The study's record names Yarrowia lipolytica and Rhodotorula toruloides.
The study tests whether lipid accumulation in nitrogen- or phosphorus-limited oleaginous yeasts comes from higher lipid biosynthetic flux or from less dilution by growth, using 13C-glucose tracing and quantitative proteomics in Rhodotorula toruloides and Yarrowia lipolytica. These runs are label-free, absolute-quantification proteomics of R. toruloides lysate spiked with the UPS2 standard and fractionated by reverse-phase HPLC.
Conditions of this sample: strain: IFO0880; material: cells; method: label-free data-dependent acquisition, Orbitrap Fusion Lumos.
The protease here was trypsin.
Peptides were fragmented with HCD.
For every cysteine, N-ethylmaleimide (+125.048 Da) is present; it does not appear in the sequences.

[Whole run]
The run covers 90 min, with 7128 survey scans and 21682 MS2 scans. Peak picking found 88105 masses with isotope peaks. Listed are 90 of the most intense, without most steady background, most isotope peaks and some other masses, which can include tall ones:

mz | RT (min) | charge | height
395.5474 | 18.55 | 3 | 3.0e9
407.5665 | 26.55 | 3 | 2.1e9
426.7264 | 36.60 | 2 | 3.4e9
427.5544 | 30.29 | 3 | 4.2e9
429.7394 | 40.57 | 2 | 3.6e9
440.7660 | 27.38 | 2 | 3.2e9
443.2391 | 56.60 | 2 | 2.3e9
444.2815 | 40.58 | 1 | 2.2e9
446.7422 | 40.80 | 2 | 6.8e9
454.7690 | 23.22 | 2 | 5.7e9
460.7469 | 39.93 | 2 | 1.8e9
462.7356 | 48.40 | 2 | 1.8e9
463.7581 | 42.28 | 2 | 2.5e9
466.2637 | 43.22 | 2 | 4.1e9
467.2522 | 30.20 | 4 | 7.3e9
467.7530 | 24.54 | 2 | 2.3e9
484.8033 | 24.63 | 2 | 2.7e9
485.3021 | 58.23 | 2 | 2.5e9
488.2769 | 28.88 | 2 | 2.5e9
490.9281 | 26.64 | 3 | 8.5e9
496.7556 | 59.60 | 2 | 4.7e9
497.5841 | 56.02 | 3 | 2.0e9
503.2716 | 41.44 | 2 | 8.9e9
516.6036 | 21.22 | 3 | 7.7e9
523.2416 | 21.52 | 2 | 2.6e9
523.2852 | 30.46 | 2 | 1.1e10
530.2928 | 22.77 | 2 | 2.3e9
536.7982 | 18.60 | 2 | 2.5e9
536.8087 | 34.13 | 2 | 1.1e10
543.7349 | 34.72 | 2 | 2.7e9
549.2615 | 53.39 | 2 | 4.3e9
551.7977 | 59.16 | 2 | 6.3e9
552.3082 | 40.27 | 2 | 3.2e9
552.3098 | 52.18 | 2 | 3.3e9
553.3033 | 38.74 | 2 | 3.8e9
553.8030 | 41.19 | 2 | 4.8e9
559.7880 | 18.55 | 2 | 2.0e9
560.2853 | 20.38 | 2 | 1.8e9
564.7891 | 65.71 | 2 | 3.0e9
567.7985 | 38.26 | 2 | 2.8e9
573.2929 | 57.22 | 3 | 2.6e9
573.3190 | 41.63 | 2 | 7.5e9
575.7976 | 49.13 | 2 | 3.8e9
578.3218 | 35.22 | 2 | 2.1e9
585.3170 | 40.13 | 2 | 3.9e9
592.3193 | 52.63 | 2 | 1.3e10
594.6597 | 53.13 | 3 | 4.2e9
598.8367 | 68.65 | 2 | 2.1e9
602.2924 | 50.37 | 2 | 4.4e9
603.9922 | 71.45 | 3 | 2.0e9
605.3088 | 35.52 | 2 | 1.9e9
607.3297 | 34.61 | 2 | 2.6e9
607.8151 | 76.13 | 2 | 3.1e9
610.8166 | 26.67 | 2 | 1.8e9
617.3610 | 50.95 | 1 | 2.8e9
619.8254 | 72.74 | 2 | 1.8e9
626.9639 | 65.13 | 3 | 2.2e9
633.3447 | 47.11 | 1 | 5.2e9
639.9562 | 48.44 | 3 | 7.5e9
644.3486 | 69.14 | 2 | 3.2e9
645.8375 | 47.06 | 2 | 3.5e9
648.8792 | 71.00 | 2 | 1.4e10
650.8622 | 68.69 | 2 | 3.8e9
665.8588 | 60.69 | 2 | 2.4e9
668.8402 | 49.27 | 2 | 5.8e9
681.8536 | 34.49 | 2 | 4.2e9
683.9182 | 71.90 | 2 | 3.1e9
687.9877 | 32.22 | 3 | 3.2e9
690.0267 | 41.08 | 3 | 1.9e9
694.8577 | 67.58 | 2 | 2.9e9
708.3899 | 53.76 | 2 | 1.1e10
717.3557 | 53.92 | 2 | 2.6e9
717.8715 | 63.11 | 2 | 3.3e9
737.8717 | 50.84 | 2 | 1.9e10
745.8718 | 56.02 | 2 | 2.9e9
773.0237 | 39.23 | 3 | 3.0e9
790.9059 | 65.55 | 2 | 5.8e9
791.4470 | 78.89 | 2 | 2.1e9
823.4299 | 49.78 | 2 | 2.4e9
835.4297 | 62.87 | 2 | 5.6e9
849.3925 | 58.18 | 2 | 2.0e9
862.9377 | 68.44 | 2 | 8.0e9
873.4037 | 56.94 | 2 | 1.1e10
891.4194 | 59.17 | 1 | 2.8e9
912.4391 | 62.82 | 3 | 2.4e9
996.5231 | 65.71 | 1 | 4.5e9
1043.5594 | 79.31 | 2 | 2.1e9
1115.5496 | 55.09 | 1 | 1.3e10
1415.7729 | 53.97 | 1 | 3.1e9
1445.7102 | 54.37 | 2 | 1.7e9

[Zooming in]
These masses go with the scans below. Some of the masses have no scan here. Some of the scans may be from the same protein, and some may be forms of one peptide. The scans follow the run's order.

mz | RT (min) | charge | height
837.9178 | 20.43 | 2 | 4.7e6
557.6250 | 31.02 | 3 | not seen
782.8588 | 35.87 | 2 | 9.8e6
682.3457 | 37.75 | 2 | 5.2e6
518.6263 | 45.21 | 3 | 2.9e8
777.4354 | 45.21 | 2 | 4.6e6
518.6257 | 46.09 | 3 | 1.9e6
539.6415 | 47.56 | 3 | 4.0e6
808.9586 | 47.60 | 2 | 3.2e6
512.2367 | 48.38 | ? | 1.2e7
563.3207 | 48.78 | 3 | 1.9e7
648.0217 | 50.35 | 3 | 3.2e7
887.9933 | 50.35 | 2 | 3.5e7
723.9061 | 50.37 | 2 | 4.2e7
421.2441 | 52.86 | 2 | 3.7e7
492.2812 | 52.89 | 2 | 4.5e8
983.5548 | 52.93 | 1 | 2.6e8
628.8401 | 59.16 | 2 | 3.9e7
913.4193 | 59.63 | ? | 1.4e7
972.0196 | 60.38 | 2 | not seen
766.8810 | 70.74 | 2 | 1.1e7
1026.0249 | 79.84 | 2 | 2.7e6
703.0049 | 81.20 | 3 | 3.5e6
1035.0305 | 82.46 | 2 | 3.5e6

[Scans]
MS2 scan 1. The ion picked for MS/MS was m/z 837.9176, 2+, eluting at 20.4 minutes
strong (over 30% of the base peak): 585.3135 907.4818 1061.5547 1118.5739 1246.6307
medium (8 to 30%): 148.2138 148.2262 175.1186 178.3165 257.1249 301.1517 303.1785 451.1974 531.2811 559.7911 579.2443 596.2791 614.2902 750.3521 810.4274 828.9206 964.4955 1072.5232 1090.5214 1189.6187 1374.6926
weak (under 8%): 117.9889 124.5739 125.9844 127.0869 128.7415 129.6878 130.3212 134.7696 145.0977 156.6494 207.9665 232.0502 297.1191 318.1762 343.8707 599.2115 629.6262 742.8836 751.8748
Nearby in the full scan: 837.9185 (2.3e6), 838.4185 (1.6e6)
Top hit: TAQQGAGPGPPQPGQQR
Match confidence: 99%
Could also be: none in contention
Source protein: BY PROTMAP: gi|472586790|gb|EMS24309.1| protein kinase Yak1 [Rhodosporidium toruloides NP11] gi|647398203|emb|CDR41875.1| RHTO0S06e07360g1_1 [Rhodosporidium toruloides] (FGENESH: predicted gene_3.474, A0A0K3CBZ9)
Assignments: a2 at 145.0977, y1 at 175.1186, QQ internal at 257.1249, b3 at 301.1517, y2 at 303.1785, y10²⁺ at 531.2811, y11²⁺ at 559.7911, y5 at 585.3135, b7-H2O at 596.2791, b7 at 614.2902, b9-H2O at 750.3521, y15²⁺ at 751.8748, y7 at 810.4274, precursor-H2O²⁺ at 828.9206, y8 at 907.4818, y9 at 964.4955, y10 at 1061.5547, b12-H2O at 1072.5232, b12 at 1090.5214, y11 at 1118.5739, y12 at 1189.6187, y13 at 1246.6307, y14 at 1374.6926

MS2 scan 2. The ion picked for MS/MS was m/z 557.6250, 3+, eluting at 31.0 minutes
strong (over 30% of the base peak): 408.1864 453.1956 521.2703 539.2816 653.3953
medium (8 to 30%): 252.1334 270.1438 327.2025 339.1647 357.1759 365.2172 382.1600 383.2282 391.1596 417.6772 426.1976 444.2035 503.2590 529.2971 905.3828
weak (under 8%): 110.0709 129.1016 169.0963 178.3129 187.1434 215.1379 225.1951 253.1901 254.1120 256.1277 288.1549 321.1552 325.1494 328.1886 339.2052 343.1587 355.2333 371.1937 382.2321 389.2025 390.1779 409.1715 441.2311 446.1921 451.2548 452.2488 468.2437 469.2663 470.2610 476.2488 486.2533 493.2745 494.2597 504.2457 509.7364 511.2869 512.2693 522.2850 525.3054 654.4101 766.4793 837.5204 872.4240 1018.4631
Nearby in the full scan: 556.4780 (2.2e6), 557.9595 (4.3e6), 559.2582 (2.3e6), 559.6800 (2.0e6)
Top hit: SGTHGAHDAALPPALQK
Match confidence: 70%
Could also be: other (prob. 30%)
Source protein: BY PROTMAP: gi|472586790|gb|EMS24309.1| protein kinase Yak1 [Rhodosporidium toruloides NP11] gi|647398203|emb|CDR41875.1| RHTO0S06e07360g1_1 [Rhodosporidium toruloides] (FGENESH: predicted gene_3.474, A0A0K3CBZ9), if the peptide is right
Assignments: imm. H at 110.0709, y1-H2O at 129.1016, y6²⁺ at 327.2025, DAAL internal at 371.1937, b8²⁺ at 382.1600, b9²⁺ at 417.6772, b10²⁺ at 453.1956, b11²⁺ at 509.7364, y6 at 653.3953, y7 at 766.4793, y8 at 837.5204, b10 at 905.3828, b11 at 1018.4631

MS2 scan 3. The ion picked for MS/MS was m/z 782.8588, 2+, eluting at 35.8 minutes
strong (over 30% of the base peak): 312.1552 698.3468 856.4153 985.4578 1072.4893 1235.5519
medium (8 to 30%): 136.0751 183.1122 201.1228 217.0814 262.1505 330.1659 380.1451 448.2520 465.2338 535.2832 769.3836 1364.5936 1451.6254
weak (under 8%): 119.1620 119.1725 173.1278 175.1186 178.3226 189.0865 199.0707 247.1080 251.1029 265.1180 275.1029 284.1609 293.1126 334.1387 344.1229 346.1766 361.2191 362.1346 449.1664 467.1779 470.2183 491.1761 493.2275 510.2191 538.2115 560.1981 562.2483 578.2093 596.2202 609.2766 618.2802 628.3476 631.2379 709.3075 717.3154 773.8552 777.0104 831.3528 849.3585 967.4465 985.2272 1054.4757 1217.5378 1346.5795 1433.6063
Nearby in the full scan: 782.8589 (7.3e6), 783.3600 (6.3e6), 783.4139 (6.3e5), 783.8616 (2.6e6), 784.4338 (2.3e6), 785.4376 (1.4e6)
Top hit: ISEYSESAYSSVSR
Match confidence: 99%
Could also be: none in contention
Source protein: FGENESH: predicted gene_13.97 protein (FGENESH: predicted gene_13.97, A0A0K3CT62)
Assignments: imm. Y at 136.0751, a2 at 173.1278, y1 at 175.1186, b2-H2O at 183.1122, SE-CO internal at 189.0865, SE-H2O internal at 199.0707, b2 at 201.1228, SE internal at 217.0814, YS internal at 251.1029, y2 at 262.1505, EY-CO internal at 265.1180, EY-H2O internal at 275.1029, EY internal at 293.1126, b3-H2O at 312.1552, b3 at 330.1659, y3 at 361.2191, SEY-H2O internal at 362.1346, SEY internal at 380.1451, y4 at 448.2520, a4 at 465.2338, SEYS internal at 467.1779, b4 at 493.2275, y5 at 535.2832, b5-H2O at 562.2483, y11-H2O²⁺ at 609.2766, y11²⁺ at 618.2802, y6 at 698.3468, b6 at 709.3075, y13-H2O²⁺ at 717.3154, y7 at 769.3836, precursor-H2O²⁺ at 773.8552, b8-H2O at 849.3585, y8 at 856.4153, y9-H2O at 967.4465, y9 at 985.4578, y10-H2O at 1054.4757, y10 at 1072.4893, y11-H2O at 1217.5378, y11 at 1235.5519, y12-H2O at 1346.5795, y12 at 1364.5936, y13-H2O at 1433.6063, y13 at 1451.6254

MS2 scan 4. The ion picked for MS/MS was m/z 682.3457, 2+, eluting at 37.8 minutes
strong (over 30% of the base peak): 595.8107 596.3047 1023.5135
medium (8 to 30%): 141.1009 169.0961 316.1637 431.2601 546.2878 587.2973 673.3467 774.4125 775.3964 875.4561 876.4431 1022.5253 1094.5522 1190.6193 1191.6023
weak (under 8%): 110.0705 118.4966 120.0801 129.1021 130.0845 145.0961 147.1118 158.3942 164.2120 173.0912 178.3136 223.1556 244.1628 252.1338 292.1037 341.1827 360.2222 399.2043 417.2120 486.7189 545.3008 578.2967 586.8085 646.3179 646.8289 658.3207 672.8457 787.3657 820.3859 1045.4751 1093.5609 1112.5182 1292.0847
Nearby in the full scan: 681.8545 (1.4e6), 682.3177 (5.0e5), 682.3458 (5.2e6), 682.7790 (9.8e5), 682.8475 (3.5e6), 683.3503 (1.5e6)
Top hit: no reliable match

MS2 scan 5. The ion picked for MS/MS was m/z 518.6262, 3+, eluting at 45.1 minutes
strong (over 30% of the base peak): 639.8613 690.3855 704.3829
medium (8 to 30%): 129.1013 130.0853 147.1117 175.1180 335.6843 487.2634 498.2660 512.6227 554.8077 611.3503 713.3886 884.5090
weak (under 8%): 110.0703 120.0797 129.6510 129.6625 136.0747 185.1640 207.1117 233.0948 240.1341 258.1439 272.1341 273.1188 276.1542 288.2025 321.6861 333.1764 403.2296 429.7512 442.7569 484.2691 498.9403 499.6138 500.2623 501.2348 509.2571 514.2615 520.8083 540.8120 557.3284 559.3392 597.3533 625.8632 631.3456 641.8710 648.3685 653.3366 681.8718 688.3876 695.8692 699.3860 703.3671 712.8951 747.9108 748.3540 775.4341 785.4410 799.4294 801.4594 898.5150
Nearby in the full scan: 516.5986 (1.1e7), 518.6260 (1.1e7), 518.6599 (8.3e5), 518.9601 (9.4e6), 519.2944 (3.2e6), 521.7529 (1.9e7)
Top hit: RDIERPVELLGEK
Match confidence: 99%
Could also be: none in contention
Source protein: BY PROTMAP: gi|342319849|gb|EGU11794.1| MPU1p [Rhodotorula glutinis ATCC 204091] (FGENESH: predicted gene_3.217, A0A0K3CBJ3)
Assignments: y1-H2O at 129.1013, y1-NH3 at 130.0853, y1 at 147.1117, y2-H2O at 258.1439, b2 at 272.1341, y2 at 276.1542, y3 at 333.1764, b5²⁺ at 335.6843, y8²⁺ at 442.7569, b8²⁺ at 498.2660, precursor-H2O³⁺ at 512.6227, b4 at 514.2615, y9²⁺ at 520.8083, b9²⁺ at 554.8077, y5 at 559.3392, b10²⁺ at 611.3503, b11-NH3²⁺ at 631.3456, b11²⁺ at 639.8613, y11²⁺ at 641.8710, b5-NH3 at 653.3366, y6 at 688.3876, y12-H2O²⁺ at 690.3855, b12-NH3²⁺ at 695.8692, y12²⁺ at 699.3860, b12²⁺ at 704.3829, y8 at 884.5090

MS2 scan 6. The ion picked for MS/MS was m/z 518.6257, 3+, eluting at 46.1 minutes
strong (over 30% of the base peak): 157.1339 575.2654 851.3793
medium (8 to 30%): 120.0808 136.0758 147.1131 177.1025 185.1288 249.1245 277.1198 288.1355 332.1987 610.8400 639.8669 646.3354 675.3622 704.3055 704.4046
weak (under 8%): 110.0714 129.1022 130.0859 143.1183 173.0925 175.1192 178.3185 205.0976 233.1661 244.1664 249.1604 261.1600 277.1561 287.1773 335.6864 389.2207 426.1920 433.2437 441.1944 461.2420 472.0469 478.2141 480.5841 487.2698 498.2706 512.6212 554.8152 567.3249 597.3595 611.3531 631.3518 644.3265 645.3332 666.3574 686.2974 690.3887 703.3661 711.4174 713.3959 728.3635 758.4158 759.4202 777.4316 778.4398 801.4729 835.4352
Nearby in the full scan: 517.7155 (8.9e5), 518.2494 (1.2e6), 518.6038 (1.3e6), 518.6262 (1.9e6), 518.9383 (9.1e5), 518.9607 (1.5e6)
Same precursor as scan 5. The peaks in common include scan 5's b5²⁺, b8²⁺, b9²⁺, b10²⁺, b11²⁺ and y1.
Top hit: RDIERPVELLGEK
Match confidence: 90%
Could also be: none in contention
Source protein: BY PROTMAP: gi|342319849|gb|EGU11794.1| MPU1p [Rhodotorula glutinis ATCC 204091] (FGENESH: predicted gene_3.217, A0A0K3CBJ3)
Assignments: y1-H2O at 129.1022, y1-NH3 at 130.0859, y1 at 147.1131, b4-NH3²⁺ at 249.1245, b5²⁺ at 335.6864, b8²⁺ at 498.2706, precursor-H2O³⁺ at 512.6212, b9²⁺ at 554.8152, b10²⁺ at 611.3531, b11-NH3²⁺ at 631.3518, b11²⁺ at 639.8669, y12-H2O²⁺ at 690.3887

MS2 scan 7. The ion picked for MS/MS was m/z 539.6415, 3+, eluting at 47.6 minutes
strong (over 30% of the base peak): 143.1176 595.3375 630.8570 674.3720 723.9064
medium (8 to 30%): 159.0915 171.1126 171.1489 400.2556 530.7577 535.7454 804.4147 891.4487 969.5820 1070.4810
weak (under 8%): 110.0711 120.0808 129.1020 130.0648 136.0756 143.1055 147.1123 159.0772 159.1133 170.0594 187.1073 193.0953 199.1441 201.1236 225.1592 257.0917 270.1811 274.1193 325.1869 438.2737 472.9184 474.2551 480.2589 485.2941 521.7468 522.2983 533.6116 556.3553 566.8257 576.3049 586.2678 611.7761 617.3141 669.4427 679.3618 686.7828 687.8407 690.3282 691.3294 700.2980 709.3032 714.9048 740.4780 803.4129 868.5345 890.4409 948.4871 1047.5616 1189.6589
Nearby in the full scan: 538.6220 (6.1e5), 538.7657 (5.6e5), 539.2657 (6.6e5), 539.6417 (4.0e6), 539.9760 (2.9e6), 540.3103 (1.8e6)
Top hit: GIVSAGYTQALRPGVK
Match confidence: 99%
Could also be: none in contention
Source protein: BY PROTMAP: gi|472585755|gb|EMS23306.1| voltage-dependent ion-selective channel [Rhodosporidium toruloides NP11] gi|647400558|emb|CDR46128.1| RHTO0S12e00760g1_1 [Rhodosporidium toruloides] (FGENESH: predicted gene_14.240, A0A0K3CMF3)
Assignments: y1-H2O at 129.1020, imm. Y at 136.0756, a2 at 143.1176, y1 at 147.1123, SA internal at 159.0772, VS-CO internal at 159.1133, b2 at 171.1126, VS internal at 187.1073, b3 at 270.1811, y4 at 400.2556, y9²⁺ at 485.2941, y5 at 556.3553, y10²⁺ at 566.8257, y11²⁺ at 595.3375, y12²⁺ at 630.8570, y6 at 669.4427, y13²⁺ at 674.3720, y14-H2O²⁺ at 714.9048, y14²⁺ at 723.9064, y7 at 740.4780, y8 at 868.5345, y9 at 969.5820, y11 at 1189.6589

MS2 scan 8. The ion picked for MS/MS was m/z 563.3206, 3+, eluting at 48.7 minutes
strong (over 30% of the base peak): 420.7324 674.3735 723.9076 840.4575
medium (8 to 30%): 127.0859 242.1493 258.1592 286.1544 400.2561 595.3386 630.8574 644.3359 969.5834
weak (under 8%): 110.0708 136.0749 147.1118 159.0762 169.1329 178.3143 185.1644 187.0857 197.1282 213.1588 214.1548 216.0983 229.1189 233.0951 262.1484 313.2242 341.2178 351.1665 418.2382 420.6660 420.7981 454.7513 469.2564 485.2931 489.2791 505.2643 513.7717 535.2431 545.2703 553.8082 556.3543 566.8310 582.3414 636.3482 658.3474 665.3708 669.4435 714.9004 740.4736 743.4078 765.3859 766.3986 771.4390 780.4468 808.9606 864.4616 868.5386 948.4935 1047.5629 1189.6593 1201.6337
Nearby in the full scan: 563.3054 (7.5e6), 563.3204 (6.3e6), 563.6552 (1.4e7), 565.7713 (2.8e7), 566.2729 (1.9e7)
Compared with scan 7, this peptide measures about 71.04 Da heavier. The peaks in common include scan 7's y9, y9²⁺, y10²⁺, y11, y11²⁺, y12²⁺, y13²⁺ and y14²⁺. Shifted by that mass: that scan's b2 to 242.1493 (b3 here), b3 to 341.2178 (b4 here).
Top hit: AGIVSAGYTQALRPGVK
Match confidence: 99%
Could also be: none in contention
Source protein: BY PROTMAP: gi|472585755|gb|EMS23306.1| voltage-dependent ion-selective channel [Rhodosporidium toruloides NP11] gi|647400558|emb|CDR46128.1| RHTO0S12e00760g1_1 [Rhodosporidium toruloides] (FGENESH: predicted gene_14.240, A0A0K3CMF3)
Assignments: imm. Y at 136.0749, y1 at 147.1118, SA internal at 159.0762, IV-CO internal at 185.1644, IV internal at 213.1588, a3 at 214.1548, SAG internal at 216.0983, b3 at 242.1493, a4 at 313.2242, b4 at 341.2178, y4 at 400.2561, y9²⁺ at 485.2931, y5 at 556.3543, y10²⁺ at 566.8310, y11²⁺ at 595.3386, y12²⁺ at 630.8574, b13-NH3²⁺ at 636.3482, y13-H2O²⁺ at 665.3708, y6 at 669.4435, y13²⁺ at 674.3735, y14-H2O²⁺ at 714.9004, y14²⁺ at 723.9076, y7 at 740.4736, b16²⁺ at 771.4390, y15²⁺ at 780.4468, y16²⁺ at 808.9606, y8 at 868.5386, b10 at 948.4935, y9 at 969.5834, y11 at 1189.6593

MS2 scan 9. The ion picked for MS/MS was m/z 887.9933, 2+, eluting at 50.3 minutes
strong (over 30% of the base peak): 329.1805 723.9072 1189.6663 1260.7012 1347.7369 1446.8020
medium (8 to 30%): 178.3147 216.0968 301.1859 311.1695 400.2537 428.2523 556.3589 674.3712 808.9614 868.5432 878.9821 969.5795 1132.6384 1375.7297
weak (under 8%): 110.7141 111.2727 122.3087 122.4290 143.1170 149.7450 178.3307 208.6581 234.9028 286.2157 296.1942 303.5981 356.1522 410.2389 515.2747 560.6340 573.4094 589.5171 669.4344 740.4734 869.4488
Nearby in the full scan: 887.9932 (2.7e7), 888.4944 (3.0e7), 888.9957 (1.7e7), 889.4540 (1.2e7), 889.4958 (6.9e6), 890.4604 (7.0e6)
Against scan 8, this peptide measures about 87.03 Da heavier. Recurring here: scan 8's y6, y7, y8, y9, y11, y13²⁺, y14²⁺ and y16²⁺. Shifted by that mass: that scan's b3 to 329.1805 (b4 here), b4 to 428.2523 (b5 here).
Top hit: SAGIVSAGYTQALRPGVK
Match confidence: 99%
Could also be: none in contention
Source protein: BY PROTMAP: gi|472585755|gb|EMS23306.1| voltage-dependent ion-selective channel [Rhodosporidium toruloides NP11] gi|647400558|emb|CDR46128.1| RHTO0S12e00760g1_1 [Rhodosporidium toruloides] (FGENESH: predicted gene_14.240, A0A0K3CMF3)
Assignments: b3 at 216.0968, a4 at 301.1859, b4-H2O at 311.1695, b4 at 329.1805, y4 at 400.2537, b5-H2O at 410.2389, b5 at 428.2523, b6 at 515.2747, y5 at 556.3589, y6 at 669.4344, y13²⁺ at 674.3712, y14²⁺ at 723.9072, y7 at 740.4734, y16²⁺ at 808.9614, y8 at 868.5432, precursor-H2O²⁺ at 878.9821, y9 at 969.5795, y10 at 1132.6384, y11 at 1189.6663, y12 at 1260.7012, y13 at 1347.7369, b14 at 1375.7297, y14 at 1446.8020

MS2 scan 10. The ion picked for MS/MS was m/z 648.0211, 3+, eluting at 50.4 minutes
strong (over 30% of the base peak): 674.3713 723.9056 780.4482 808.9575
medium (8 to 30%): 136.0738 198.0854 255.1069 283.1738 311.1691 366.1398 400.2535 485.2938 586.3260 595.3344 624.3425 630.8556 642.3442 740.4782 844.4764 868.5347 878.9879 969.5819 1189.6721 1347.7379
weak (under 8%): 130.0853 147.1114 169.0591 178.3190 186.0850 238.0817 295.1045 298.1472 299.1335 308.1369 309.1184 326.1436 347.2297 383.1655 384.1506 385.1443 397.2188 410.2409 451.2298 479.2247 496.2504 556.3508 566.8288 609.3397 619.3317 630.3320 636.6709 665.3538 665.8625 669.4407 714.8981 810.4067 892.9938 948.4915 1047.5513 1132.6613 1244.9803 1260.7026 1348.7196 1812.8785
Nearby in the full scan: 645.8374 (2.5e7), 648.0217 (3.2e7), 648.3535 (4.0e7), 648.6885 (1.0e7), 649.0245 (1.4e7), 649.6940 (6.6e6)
Relative to scan 9, the neutral mass is about 167.07 Da heavier. The two peak together, so the shorter may have broken off the longer in the ion source. Shared peaks include scan 9's y9, y10, y11, y12, y13, y13²⁺, y14²⁺ and y16²⁺. Shifted by that mass: that scan's b3 to 383.1655 (b5 here), b4 to 496.2504 (b6 here).
Top hit: ANS(-h2o)AGIVSAGYTQALRPGVK
Match confidence: 90%
Could also be: none in contention
Source protein: BY PROTMAP: gi|472585755|gb|EMS23306.1| voltage-dependent ion-selective channel [Rhodosporidium toruloides NP11] gi|647400558|emb|CDR46128.1| RHTO0S12e00760g1_1 [Rhodosporidium toruloides] (FGENESH: predicted gene_14.240, A0A0K3CMF3)
Assignments: y1-NH3 at 130.0853, imm. Y at 136.0738, y1 at 147.1114, b2-NH3 at 169.0591, b2 at 186.0850, S(-h2o)AG internal at 198.0854, b3-NH3 at 238.0817, b3 at 255.1069, b4-H2O at 308.1369, b4-NH3 at 309.1184, S(-h2o)AGI internal at 311.1691, b4 at 326.1436, b5-NH3 at 366.1398, b5 at 383.1655, y4 at 400.2535, b6-NH3 at 479.2247, y9²⁺ at 485.2938, b6 at 496.2504, y5 at 556.3508, y10²⁺ at 566.8288, y11-H2O²⁺ at 586.3260, y11²⁺ at 595.3344, y19³⁺ at 624.3425, y12²⁺ at 630.8556, precursor-NH3³⁺ at 642.3442, y13-NH3²⁺ at 665.8625, y6 at 669.4407, y13²⁺ at 674.3713, y14-H2O²⁺ at 714.8981, y14²⁺ at 723.9056, y7 at 740.4782, y15²⁺ at 780.4482, y16²⁺ at 808.9575, b10 at 810.4067, y17²⁺ at 844.4764, y8 at 868.5347, y18²⁺ at 878.9879, y9 at 969.5819, y10 at 1132.6613, y11 at 1189.6721, y12 at 1260.7026, y13 at 1347.7379

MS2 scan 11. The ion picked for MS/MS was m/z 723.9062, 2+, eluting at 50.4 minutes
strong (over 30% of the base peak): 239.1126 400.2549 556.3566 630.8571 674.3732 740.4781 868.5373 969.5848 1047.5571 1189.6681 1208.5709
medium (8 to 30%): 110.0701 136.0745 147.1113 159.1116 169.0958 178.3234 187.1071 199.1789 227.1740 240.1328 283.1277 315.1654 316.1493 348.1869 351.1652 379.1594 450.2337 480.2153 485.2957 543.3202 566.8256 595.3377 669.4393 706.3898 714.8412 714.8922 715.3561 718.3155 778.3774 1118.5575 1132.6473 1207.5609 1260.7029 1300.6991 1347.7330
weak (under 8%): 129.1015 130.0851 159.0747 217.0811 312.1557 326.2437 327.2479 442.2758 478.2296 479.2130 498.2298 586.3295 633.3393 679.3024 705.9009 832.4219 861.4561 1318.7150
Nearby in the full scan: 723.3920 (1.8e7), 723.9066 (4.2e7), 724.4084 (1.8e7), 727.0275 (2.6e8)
Against scan 7, this peptide measures about 170.10 Da lighter. The peaks in common include that scan's y8, y9, y9²⁺, y10²⁺, y11, y11²⁺, y12²⁺ and y13²⁺.
Top hit: VSAGYTQALRPGVK
Match confidence: 99%
Could also be: none in contention
Source protein: BY PROTMAP: gi|472585755|gb|EMS23306.1| voltage-dependent ion-selective channel [Rhodosporidium toruloides NP11] gi|647400558|emb|CDR46128.1| RHTO0S12e00760g1_1 [Rhodosporidium toruloides] (FGENESH: predicted gene_14.240, A0A0K3CMF3)
Assignments: y1-H2O at 129.1015, y1-NH3 at 130.0851, imm. Y at 136.0745, y1 at 147.1113, SA internal at 159.0747, a2 at 159.1116, b2-H2O at 169.0958, b2 at 187.1071, b3-H2O at 240.1328, b4 at 315.1654, SAGY internal at 379.1594, y4 at 400.2549, a5 at 450.2337, b5 at 478.2296, y9²⁺ at 485.2957, y5 at 556.3566, y10²⁺ at 566.8256, y11-H2O²⁺ at 586.3295, y11²⁺ at 595.3377, y12²⁺ at 630.8571, y6 at 669.4393, y13²⁺ at 674.3732, y7 at 740.4781, b8 at 778.3774, y8 at 868.5373, y9 at 969.5848, b10 at 1047.5571, y10 at 1132.6473, y11 at 1189.6681, y12 at 1260.7029, b13 at 1300.6991, y13 at 1347.7330

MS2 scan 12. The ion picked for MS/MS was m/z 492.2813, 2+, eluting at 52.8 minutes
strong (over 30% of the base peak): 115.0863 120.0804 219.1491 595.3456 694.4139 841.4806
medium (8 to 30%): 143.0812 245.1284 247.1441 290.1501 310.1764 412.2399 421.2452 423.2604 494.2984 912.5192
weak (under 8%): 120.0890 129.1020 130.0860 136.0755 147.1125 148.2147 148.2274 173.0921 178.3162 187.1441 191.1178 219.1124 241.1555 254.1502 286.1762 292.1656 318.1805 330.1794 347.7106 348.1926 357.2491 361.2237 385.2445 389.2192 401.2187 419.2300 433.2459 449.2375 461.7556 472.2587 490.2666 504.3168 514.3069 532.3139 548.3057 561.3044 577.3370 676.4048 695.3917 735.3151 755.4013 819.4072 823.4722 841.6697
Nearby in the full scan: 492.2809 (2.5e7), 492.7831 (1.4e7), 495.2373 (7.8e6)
Top hit: AAFVTAIYK
Match confidence: 99%
Could also be: none in contention
Source protein: BY PROTMAP: gi|472585755|gb|EMS23306.1| voltage-dependent ion-selective channel [Rhodosporidium toruloides NP11] gi|647400558|emb|CDR46128.1| RHTO0S12e00760g1_1 [Rhodosporidium toruloides] (FGENESH: predicted gene_14.240, A0A0K3CMF3)
Assignments: a2 at 115.0863, imm. F at 120.0804, y1-H2O at 129.1020, y1-NH3 at 130.0860, imm. Y at 136.0755, b2 at 143.0812, y1 at 147.1125, TA internal at 173.0921, AF-CO internal at 191.1178, AF internal at 219.1124, FV-CO internal at 219.1491, FV internal at 247.1441, TAI internal at 286.1762, b3 at 290.1501, y2-H2O at 292.1656, y2 at 310.1764, AFV internal at 318.1805, FVT-H2O internal at 330.1794, y6²⁺ at 347.7106, FVT internal at 348.1926, a4 at 361.2237, VTAI internal at 385.2445, b4 at 389.2192, y7-H2O²⁺ at 412.2399, AFVT internal at 419.2300, y7²⁺ at 421.2452, y3 at 423.2604, TAIY internal at 449.2375, b5-H2O at 472.2587, b5 at 490.2666, y4 at 494.2984, b6 at 561.3044, y5-H2O at 577.3370, y5 at 595.3456, y6-H2O at 676.4048, y6 at 694.4139, y7-H2O at 823.4722, y7 at 841.4806, y8 at 912.5192

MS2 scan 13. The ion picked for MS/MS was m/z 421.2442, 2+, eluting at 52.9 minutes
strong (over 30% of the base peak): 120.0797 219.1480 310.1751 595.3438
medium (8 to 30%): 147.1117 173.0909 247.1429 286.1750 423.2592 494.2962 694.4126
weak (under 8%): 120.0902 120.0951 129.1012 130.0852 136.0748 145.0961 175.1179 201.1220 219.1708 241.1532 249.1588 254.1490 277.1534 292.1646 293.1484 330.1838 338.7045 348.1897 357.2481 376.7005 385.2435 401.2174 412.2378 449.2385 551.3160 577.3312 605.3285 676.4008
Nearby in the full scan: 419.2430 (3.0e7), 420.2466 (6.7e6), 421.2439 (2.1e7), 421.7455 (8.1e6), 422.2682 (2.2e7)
Relative to scan 12, this peptide measures about 142.07 Da lighter. The two peak together, so the shorter may have broken off the longer in the ion source. The peaks in common include that scan's y1, y2, y3, y4, y5 and y6. Shifted by that mass: scan 12's b4 to 247.1429 (b2 here), b5 to 348.1897 (b3 here).
Top hit: FVTAIYK
Match confidence: 99%
Could also be: none in contention
Source protein: BY PROTMAP: gi|472585755|gb|EMS23306.1| voltage-dependent ion-selective channel [Rhodosporidium toruloides NP11] gi|647400558|emb|CDR46128.1| RHTO0S12e00760g1_1 [Rhodosporidium toruloides] (FGENESH: predicted gene_14.240, A0A0K3CMF3)
Assignments: imm. F at 120.0797, y1-H2O at 129.1012, y1-NH3 at 130.0852, imm. Y at 136.0748, TA-CO internal at 145.0961, y1 at 147.1117, TA internal at 173.0909, VT internal at 201.1220, a2 at 219.1480, b2 at 247.1429, IY-CO internal at 249.1588, IY internal at 277.1534, TAI internal at 286.1750, y2-H2O at 292.1646, y2-NH3 at 293.1484, y2 at 310.1751, b3-H2O at 330.1838, y6-H2O²⁺ at 338.7045, b3 at 348.1897, VTAI internal at 385.2435, b4-H2O at 401.2174, precursor-H2O²⁺ at 412.2378, y3 at 423.2592, TAIY internal at 449.2385, y4 at 494.2962, y5-H2O at 577.3312, y5 at 595.3438, y6-H2O at 676.4008, y6 at 694.4126

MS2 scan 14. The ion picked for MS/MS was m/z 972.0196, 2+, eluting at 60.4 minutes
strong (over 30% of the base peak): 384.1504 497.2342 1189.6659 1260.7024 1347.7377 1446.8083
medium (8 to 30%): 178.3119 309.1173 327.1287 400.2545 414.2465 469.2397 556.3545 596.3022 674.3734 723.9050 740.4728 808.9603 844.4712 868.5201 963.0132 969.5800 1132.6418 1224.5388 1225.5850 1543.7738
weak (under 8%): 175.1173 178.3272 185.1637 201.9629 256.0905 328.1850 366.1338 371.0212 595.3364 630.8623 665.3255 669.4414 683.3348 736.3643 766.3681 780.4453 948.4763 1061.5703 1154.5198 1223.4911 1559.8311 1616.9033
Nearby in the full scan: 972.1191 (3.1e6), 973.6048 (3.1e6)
Compared with scan 10, the neutral mass is about 0.98 Da heavier. The peaks in common include scan 10's y12, y12²⁺, y13, y13²⁺, y14²⁺, y15²⁺, y16²⁺ and y17²⁺. Shifted by that mass: that scan's b3 to 256.0905, b4 to 327.1287, b5 to 384.1504, b6 to 497.2342.
Top hit: AN(-nh3)SAGIVSAGYTQALRPGVK
Match confidence: 70%
Could also be: other (prob. 30%)
Source protein: BY PROTMAP: gi|472585755|gb|EMS23306.1| voltage-dependent ion-selective channel [Rhodosporidium toruloides NP11] gi|647400558|emb|CDR46128.1| RHTO0S12e00760g1_1 [Rhodosporidium toruloides] (FGENESH: predicted gene_14.240, A0A0K3CMF3), if the peptide is right
Assignments: b3 at 256.0905, b4-H2O at 309.1173, b4 at 327.1287, b5 at 384.1504, y4 at 400.2545, a6 at 469.2397, b6 at 497.2342, y5 at 556.3545, y11²⁺ at 595.3364, b7 at 596.3022, y12²⁺ at 630.8623, b8-H2O at 665.3255, y6 at 669.4414, y13²⁺ at 674.3734, b8 at 683.3348, y14²⁺ at 723.9050, b9-H2O at 736.3643, y7 at 740.4728, y15²⁺ at 780.4453, y16²⁺ at 808.9603, y17²⁺ at 844.4712, precursor-H2O²⁺ at 963.0132, y9 at 969.5800, y10 at 1132.6418, y11 at 1189.6659, y12 at 1260.7024, y13 at 1347.7377, y14 at 1446.8083, b16 at 1543.7738, y16 at 1616.9033

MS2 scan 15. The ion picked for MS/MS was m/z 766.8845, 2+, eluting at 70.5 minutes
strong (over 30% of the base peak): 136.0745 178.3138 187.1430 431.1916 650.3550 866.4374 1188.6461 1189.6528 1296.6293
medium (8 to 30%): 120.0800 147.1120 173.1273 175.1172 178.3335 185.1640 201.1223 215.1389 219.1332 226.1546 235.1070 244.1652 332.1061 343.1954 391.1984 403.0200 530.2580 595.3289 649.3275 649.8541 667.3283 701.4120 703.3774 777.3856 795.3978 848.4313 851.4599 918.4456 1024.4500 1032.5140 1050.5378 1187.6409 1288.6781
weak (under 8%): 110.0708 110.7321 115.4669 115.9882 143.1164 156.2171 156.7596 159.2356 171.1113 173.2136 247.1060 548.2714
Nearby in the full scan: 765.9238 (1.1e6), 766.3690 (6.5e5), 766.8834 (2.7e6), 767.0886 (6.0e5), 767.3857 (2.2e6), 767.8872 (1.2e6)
Top hit: YAVGLGYAAPSYTVT
Match confidence: 90%
Could also be: none in contention
Source protein: BY PROTMAP: gi|472585755|gb|EMS23306.1| voltage-dependent ion-selective channel [Rhodosporidium toruloides NP11] gi|647400558|emb|CDR46128.1| RHTO0S12e00760g1_1 [Rhodosporidium toruloides] (FGENESH: predicted gene_14.240, A0A0K3CMF3)
Assignments: imm. Y at 136.0745, y2-H2O at 201.1223, y2 at 219.1332, b2 at 235.1070, b4 at 391.1984, PSYTV internal at 548.2714, y6 at 667.3283, b8-H2O at 777.3856, b8 at 795.3978, b9-H2O at 848.4313, b9 at 866.4374, b11-H2O at 1032.5140, b13-H2O at 1296.6293

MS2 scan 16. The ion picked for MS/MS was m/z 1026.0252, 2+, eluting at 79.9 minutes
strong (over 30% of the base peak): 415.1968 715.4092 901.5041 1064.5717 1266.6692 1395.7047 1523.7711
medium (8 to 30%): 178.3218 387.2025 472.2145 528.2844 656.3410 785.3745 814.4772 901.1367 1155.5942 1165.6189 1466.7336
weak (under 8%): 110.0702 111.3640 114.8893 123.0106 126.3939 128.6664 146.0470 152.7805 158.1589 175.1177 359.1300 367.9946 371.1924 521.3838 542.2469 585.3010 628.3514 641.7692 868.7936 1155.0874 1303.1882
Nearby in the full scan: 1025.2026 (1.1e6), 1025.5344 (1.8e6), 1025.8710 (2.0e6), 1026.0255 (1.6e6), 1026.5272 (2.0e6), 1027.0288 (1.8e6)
Top hit: D(-h2o)GFLLGAETTYSVPTGAITR
Match confidence: 85%
Could also be: other (prob. 15%)
Source protein: BY PROTMAP: gi|472585755|gb|EMS23306.1| voltage-dependent ion-selective channel [Rhodosporidium toruloides NP11] gi|647400558|emb|CDR46128.1| RHTO0S12e00760g1_1 [Rhodosporidium toruloides] (FGENESH: predicted gene_14.240, A0A0K3CMF3)
Assignments: y1 at 175.1177, LGAE internal at 371.1924, a4 at 387.2025, b4 at 415.1968, b5 at 528.2844, b6 at 585.3010, b7 at 656.3410, y7 at 715.4092, b8 at 785.3745, y8 at 814.4772, y9 at 901.5041, y10 at 1064.5717, y11 at 1165.6189, y12 at 1266.6692, y13 at 1395.7047, y14 at 1466.7336, y15 at 1523.7711

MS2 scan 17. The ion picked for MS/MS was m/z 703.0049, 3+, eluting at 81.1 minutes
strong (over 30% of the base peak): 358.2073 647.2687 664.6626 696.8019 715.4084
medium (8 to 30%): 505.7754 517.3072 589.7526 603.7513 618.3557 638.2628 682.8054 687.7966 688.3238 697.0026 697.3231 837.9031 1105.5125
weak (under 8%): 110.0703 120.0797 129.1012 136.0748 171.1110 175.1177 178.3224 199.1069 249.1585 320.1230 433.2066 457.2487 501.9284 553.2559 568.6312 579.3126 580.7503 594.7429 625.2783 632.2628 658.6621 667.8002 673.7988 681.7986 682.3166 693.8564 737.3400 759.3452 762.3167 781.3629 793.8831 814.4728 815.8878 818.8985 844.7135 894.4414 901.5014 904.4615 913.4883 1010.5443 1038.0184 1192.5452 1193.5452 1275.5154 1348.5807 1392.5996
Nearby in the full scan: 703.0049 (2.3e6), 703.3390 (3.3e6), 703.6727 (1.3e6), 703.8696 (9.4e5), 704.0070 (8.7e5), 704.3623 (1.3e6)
Top hit: DGFLLGAETTYSVPTGAITR + a calcium ion in place of two protons (+37.947 Da) (site open)
Match confidence: 40%
Could also be: other (prob. 60%)
Source protein: BY PROTMAP: gi|472585755|gb|EMS23306.1| voltage-dependent ion-selective channel [Rhodosporidium toruloides NP11] gi|647400558|emb|CDR46128.1| RHTO0S12e00760g1_1 [Rhodosporidium toruloides] (FGENESH: predicted gene_14.240, A0A0K3CMF3), if the peptide is right
Assignments: imm. F at 120.0797, imm. Y at 136.0748, LG internal at 171.1110, y1 at 175.1177, PT internal at 199.1069, b3 at 320.1230, y7²⁺ at 358.2073, b4 at 433.2066, y5 at 517.3072, y6 at 618.3557, y19³⁺ at 664.6626, precursor-H2O³⁺ at 697.0026, precursor-NH3³⁺ at 697.3231, y7 at 715.4084, y15²⁺ at 781.3629, y8 at 814.4728, y16²⁺ at 837.9031, y17²⁺ at 894.4414, y9 at 901.5014, b12-H2O at 1275.5154, b13 at 1392.5996

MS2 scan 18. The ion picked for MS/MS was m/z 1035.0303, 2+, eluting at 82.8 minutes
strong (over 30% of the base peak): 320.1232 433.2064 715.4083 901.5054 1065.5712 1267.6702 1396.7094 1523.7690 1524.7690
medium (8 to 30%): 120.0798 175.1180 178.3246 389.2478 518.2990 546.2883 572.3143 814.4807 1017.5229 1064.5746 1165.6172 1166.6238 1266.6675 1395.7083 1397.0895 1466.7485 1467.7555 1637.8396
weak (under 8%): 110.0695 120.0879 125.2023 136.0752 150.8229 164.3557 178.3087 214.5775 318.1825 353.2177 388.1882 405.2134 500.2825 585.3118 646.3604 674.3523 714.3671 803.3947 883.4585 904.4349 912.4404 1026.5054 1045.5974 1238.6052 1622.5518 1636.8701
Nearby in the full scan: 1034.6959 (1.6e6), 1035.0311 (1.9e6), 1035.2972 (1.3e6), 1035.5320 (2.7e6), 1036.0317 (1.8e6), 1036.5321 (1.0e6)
Compared with scan 16, this peptide measures about 18.01 Da heavier. Recurring here: that scan's y8, y9, y10, y11, y12, y13, y14 and y15. Moved by the same mass: that scan's b4 to 433.2064, b5 to 546.2883, b7 to 674.3523, b8 to 803.3947.
Top hit: DGFLLGAETTYSVPTGAITR
Match confidence: 99%
Could also be: none in contention
Source protein: BY PROTMAP: gi|472585755|gb|EMS23306.1| voltage-dependent ion-selective channel [Rhodosporidium toruloides NP11] gi|647400558|emb|CDR46128.1| RHTO0S12e00760g1_1 [Rhodosporidium toruloides] (FGENESH: predicted gene_14.240, A0A0K3CMF3)
Assignments: imm. F at 120.0798, imm. Y at 136.0752, y1 at 175.1180, GFL internal at 318.1825, b3 at 320.1232, y3 at 389.2478, a4 at 405.2134, b4 at 433.2064, y5-NH3 at 500.2825, a5 at 518.2990, b5 at 546.2883, b6-H2O at 585.3118, b7 at 674.3523, y7 at 715.4083, b8 at 803.3947, y8 at 814.4807, y9 at 901.5054, b9 at 904.4349, precursor-NH3²⁺ at 1026.5054, y10 at 1064.5746, y11 at 1165.6172, y11 13C at 1166.6238, y12 at 1266.6675, y12 13C at 1267.6702, y13 at 1395.7083, y14 at 1466.7485, y14 13C at 1467.7555, y15 at 1523.7690, y16 at 1636.8701

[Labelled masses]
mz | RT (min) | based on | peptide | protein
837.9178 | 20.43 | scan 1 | TAQQGAGPGPPQPGQQR | BY PROTMAP: gi|472586790|gb|EMS24309.1| protein kinase Yak1 [Rhodosporidium toruloides NP11] gi|647398203|emb|CDR41875.1| RHTO0S06e07360g1_1 [Rhodosporidium toruloides] (A0A0K3CBZ9)
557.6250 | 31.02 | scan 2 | SGTHGAHDAALPPALQK (uncertain) | BY PROTMAP: gi|472586790|gb|EMS24309.1| protein kinase Yak1 [Rhodosporidium toruloides NP11] gi|647398203|emb|CDR41875.1| RHTO0S06e07360g1_1 [Rhodosporidium toruloides] (A0A0K3CBZ9), if the peptide is right
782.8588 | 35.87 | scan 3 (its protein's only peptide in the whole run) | ISEYSESAYSSVSR | FGENESH: predicted gene_13.97 protein (A0A0K3CT62) (rests on one peptide)
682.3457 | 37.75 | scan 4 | no label | -
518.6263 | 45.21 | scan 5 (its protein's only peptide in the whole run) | RDIERPVELLGEK | BY PROTMAP: gi|342319849|gb|EGU11794.1| MPU1p [Rhodotorula glutinis ATCC 204091] (A0A0K3CBJ3) (rests on one peptide)
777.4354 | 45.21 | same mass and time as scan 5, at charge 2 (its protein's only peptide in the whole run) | RDIERPVELLGEK | BY PROTMAP: gi|342319849|gb|EGU11794.1| MPU1p [Rhodotorula glutinis ATCC 204091] (A0A0K3CBJ3) (rests on one peptide)
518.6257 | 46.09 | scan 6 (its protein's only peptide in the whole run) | RDIERPVELLGEK | BY PROTMAP: gi|342319849|gb|EGU11794.1| MPU1p [Rhodotorula glutinis ATCC 204091] (A0A0K3CBJ3) (rests on one peptide)
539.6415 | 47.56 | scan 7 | GIVSAGYTQALRPGVK | BY PROTMAP: gi|472585755|gb|EMS23306.1| voltage-dependent ion-selective channel [Rhodosporidium toruloides NP11] gi|647400558|emb|CDR46128.1| RHTO0S12e00760g1_1 [Rhodosporidium toruloides] (A0A0K3CMF3)
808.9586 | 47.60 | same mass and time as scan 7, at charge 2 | GIVSAGYTQALRPGVK | BY PROTMAP: gi|472585755|gb|EMS23306.1| voltage-dependent ion-selective channel [Rhodosporidium toruloides NP11] gi|647400558|emb|CDR46128.1| RHTO0S12e00760g1_1 [Rhodosporidium toruloides] (A0A0K3CMF3)
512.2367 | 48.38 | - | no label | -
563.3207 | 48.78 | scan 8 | AGIVSAGYTQALRPGVK | BY PROTMAP: gi|472585755|gb|EMS23306.1| voltage-dependent ion-selective channel [Rhodosporidium toruloides NP11] gi|647400558|emb|CDR46128.1| RHTO0S12e00760g1_1 [Rhodosporidium toruloides] (A0A0K3CMF3)
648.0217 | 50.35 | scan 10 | ANS(-h2o)AGIVSAGYTQALRPGVK | BY PROTMAP: gi|472585755|gb|EMS23306.1| voltage-dependent ion-selective channel [Rhodosporidium toruloides NP11] gi|647400558|emb|CDR46128.1| RHTO0S12e00760g1_1 [Rhodosporidium toruloides] (A0A0K3CMF3)
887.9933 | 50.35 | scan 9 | SAGIVSAGYTQALRPGVK | BY PROTMAP: gi|472585755|gb|EMS23306.1| voltage-dependent ion-selective channel [Rhodosporidium toruloides NP11] gi|647400558|emb|CDR46128.1| RHTO0S12e00760g1_1 [Rhodosporidium toruloides] (A0A0K3CMF3)
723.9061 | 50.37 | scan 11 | VSAGYTQALRPGVK | BY PROTMAP: gi|472585755|gb|EMS23306.1| voltage-dependent ion-selective channel [Rhodosporidium toruloides NP11] gi|647400558|emb|CDR46128.1| RHTO0S12e00760g1_1 [Rhodosporidium toruloides] (A0A0K3CMF3)
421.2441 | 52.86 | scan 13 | FVTAIYK | BY PROTMAP: gi|472585755|gb|EMS23306.1| voltage-dependent ion-selective channel [Rhodosporidium toruloides NP11] gi|647400558|emb|CDR46128.1| RHTO0S12e00760g1_1 [Rhodosporidium toruloides] (A0A0K3CMF3)
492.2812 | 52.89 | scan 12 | AAFVTAIYK | BY PROTMAP: gi|472585755|gb|EMS23306.1| voltage-dependent ion-selective channel [Rhodosporidium toruloides NP11] gi|647400558|emb|CDR46128.1| RHTO0S12e00760g1_1 [Rhodosporidium toruloides] (A0A0K3CMF3)
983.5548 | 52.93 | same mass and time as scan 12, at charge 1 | AAFVTAIYK | BY PROTMAP: gi|472585755|gb|EMS23306.1| voltage-dependent ion-selective channel [Rhodosporidium toruloides NP11] gi|647400558|emb|CDR46128.1| RHTO0S12e00760g1_1 [Rhodosporidium toruloides] (A0A0K3CMF3)
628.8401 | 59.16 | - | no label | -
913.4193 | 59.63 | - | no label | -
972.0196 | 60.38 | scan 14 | AN(-nh3)SAGIVSAGYTQALRPGVK (uncertain) | BY PROTMAP: gi|472585755|gb|EMS23306.1| voltage-dependent ion-selective channel [Rhodosporidium toruloides NP11] gi|647400558|emb|CDR46128.1| RHTO0S12e00760g1_1 [Rhodosporidium toruloides] (A0A0K3CMF3), if the peptide is right
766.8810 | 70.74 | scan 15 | YAVGLGYAAPSYTVT | BY PROTMAP: gi|472585755|gb|EMS23306.1| voltage-dependent ion-selective channel [Rhodosporidium toruloides NP11] gi|647400558|emb|CDR46128.1| RHTO0S12e00760g1_1 [Rhodosporidium toruloides] (A0A0K3CMF3)
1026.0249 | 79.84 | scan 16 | D(-h2o)GFLLGAETTYSVPTGAITR | BY PROTMAP: gi|472585755|gb|EMS23306.1| voltage-dependent ion-selective channel [Rhodosporidium toruloides NP11] gi|647400558|emb|CDR46128.1| RHTO0S12e00760g1_1 [Rhodosporidium toruloides] (A0A0K3CMF3)
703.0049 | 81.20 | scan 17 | DGFLLGAETTYSVPTGAITR + a calcium ion in place of two protons (+37.947 Da) (site open) (only a guess) | BY PROTMAP: gi|472585755|gb|EMS23306.1| voltage-dependent ion-selective channel [Rhodosporidium toruloides NP11] gi|647400558|emb|CDR46128.1| RHTO0S12e00760g1_1 [Rhodosporidium toruloides] (A0A0K3CMF3), if the peptide is right
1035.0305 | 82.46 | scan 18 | DGFLLGAETTYSVPTGAITR | BY PROTMAP: gi|472585755|gb|EMS23306.1| voltage-dependent ion-selective channel [Rhodosporidium toruloides NP11] gi|647400558|emb|CDR46128.1| RHTO0S12e00760g1_1 [Rhodosporidium toruloides] (A0A0K3CMF3)

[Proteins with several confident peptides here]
- Scans 7, 8, 9, 10, 11, 12, 13, 15, 16 and 18: 9 peptides of BY PROTMAP: gi|472585755|gb|EMS23306.1| voltage-dependent ion-selective channel [Rhodosporidium toruloides NP11] gi|647400558|emb|CDR46128.1| RHTO0S12e00760g1_1 [Rhodosporidium toruloides] (FGENESH: predicted gene_14.240, A0A0K3CMF3). These scans cover residues 118-126, 153-187 and 246-265 of its 292 residues. Scans 14 and 17 may belong here too.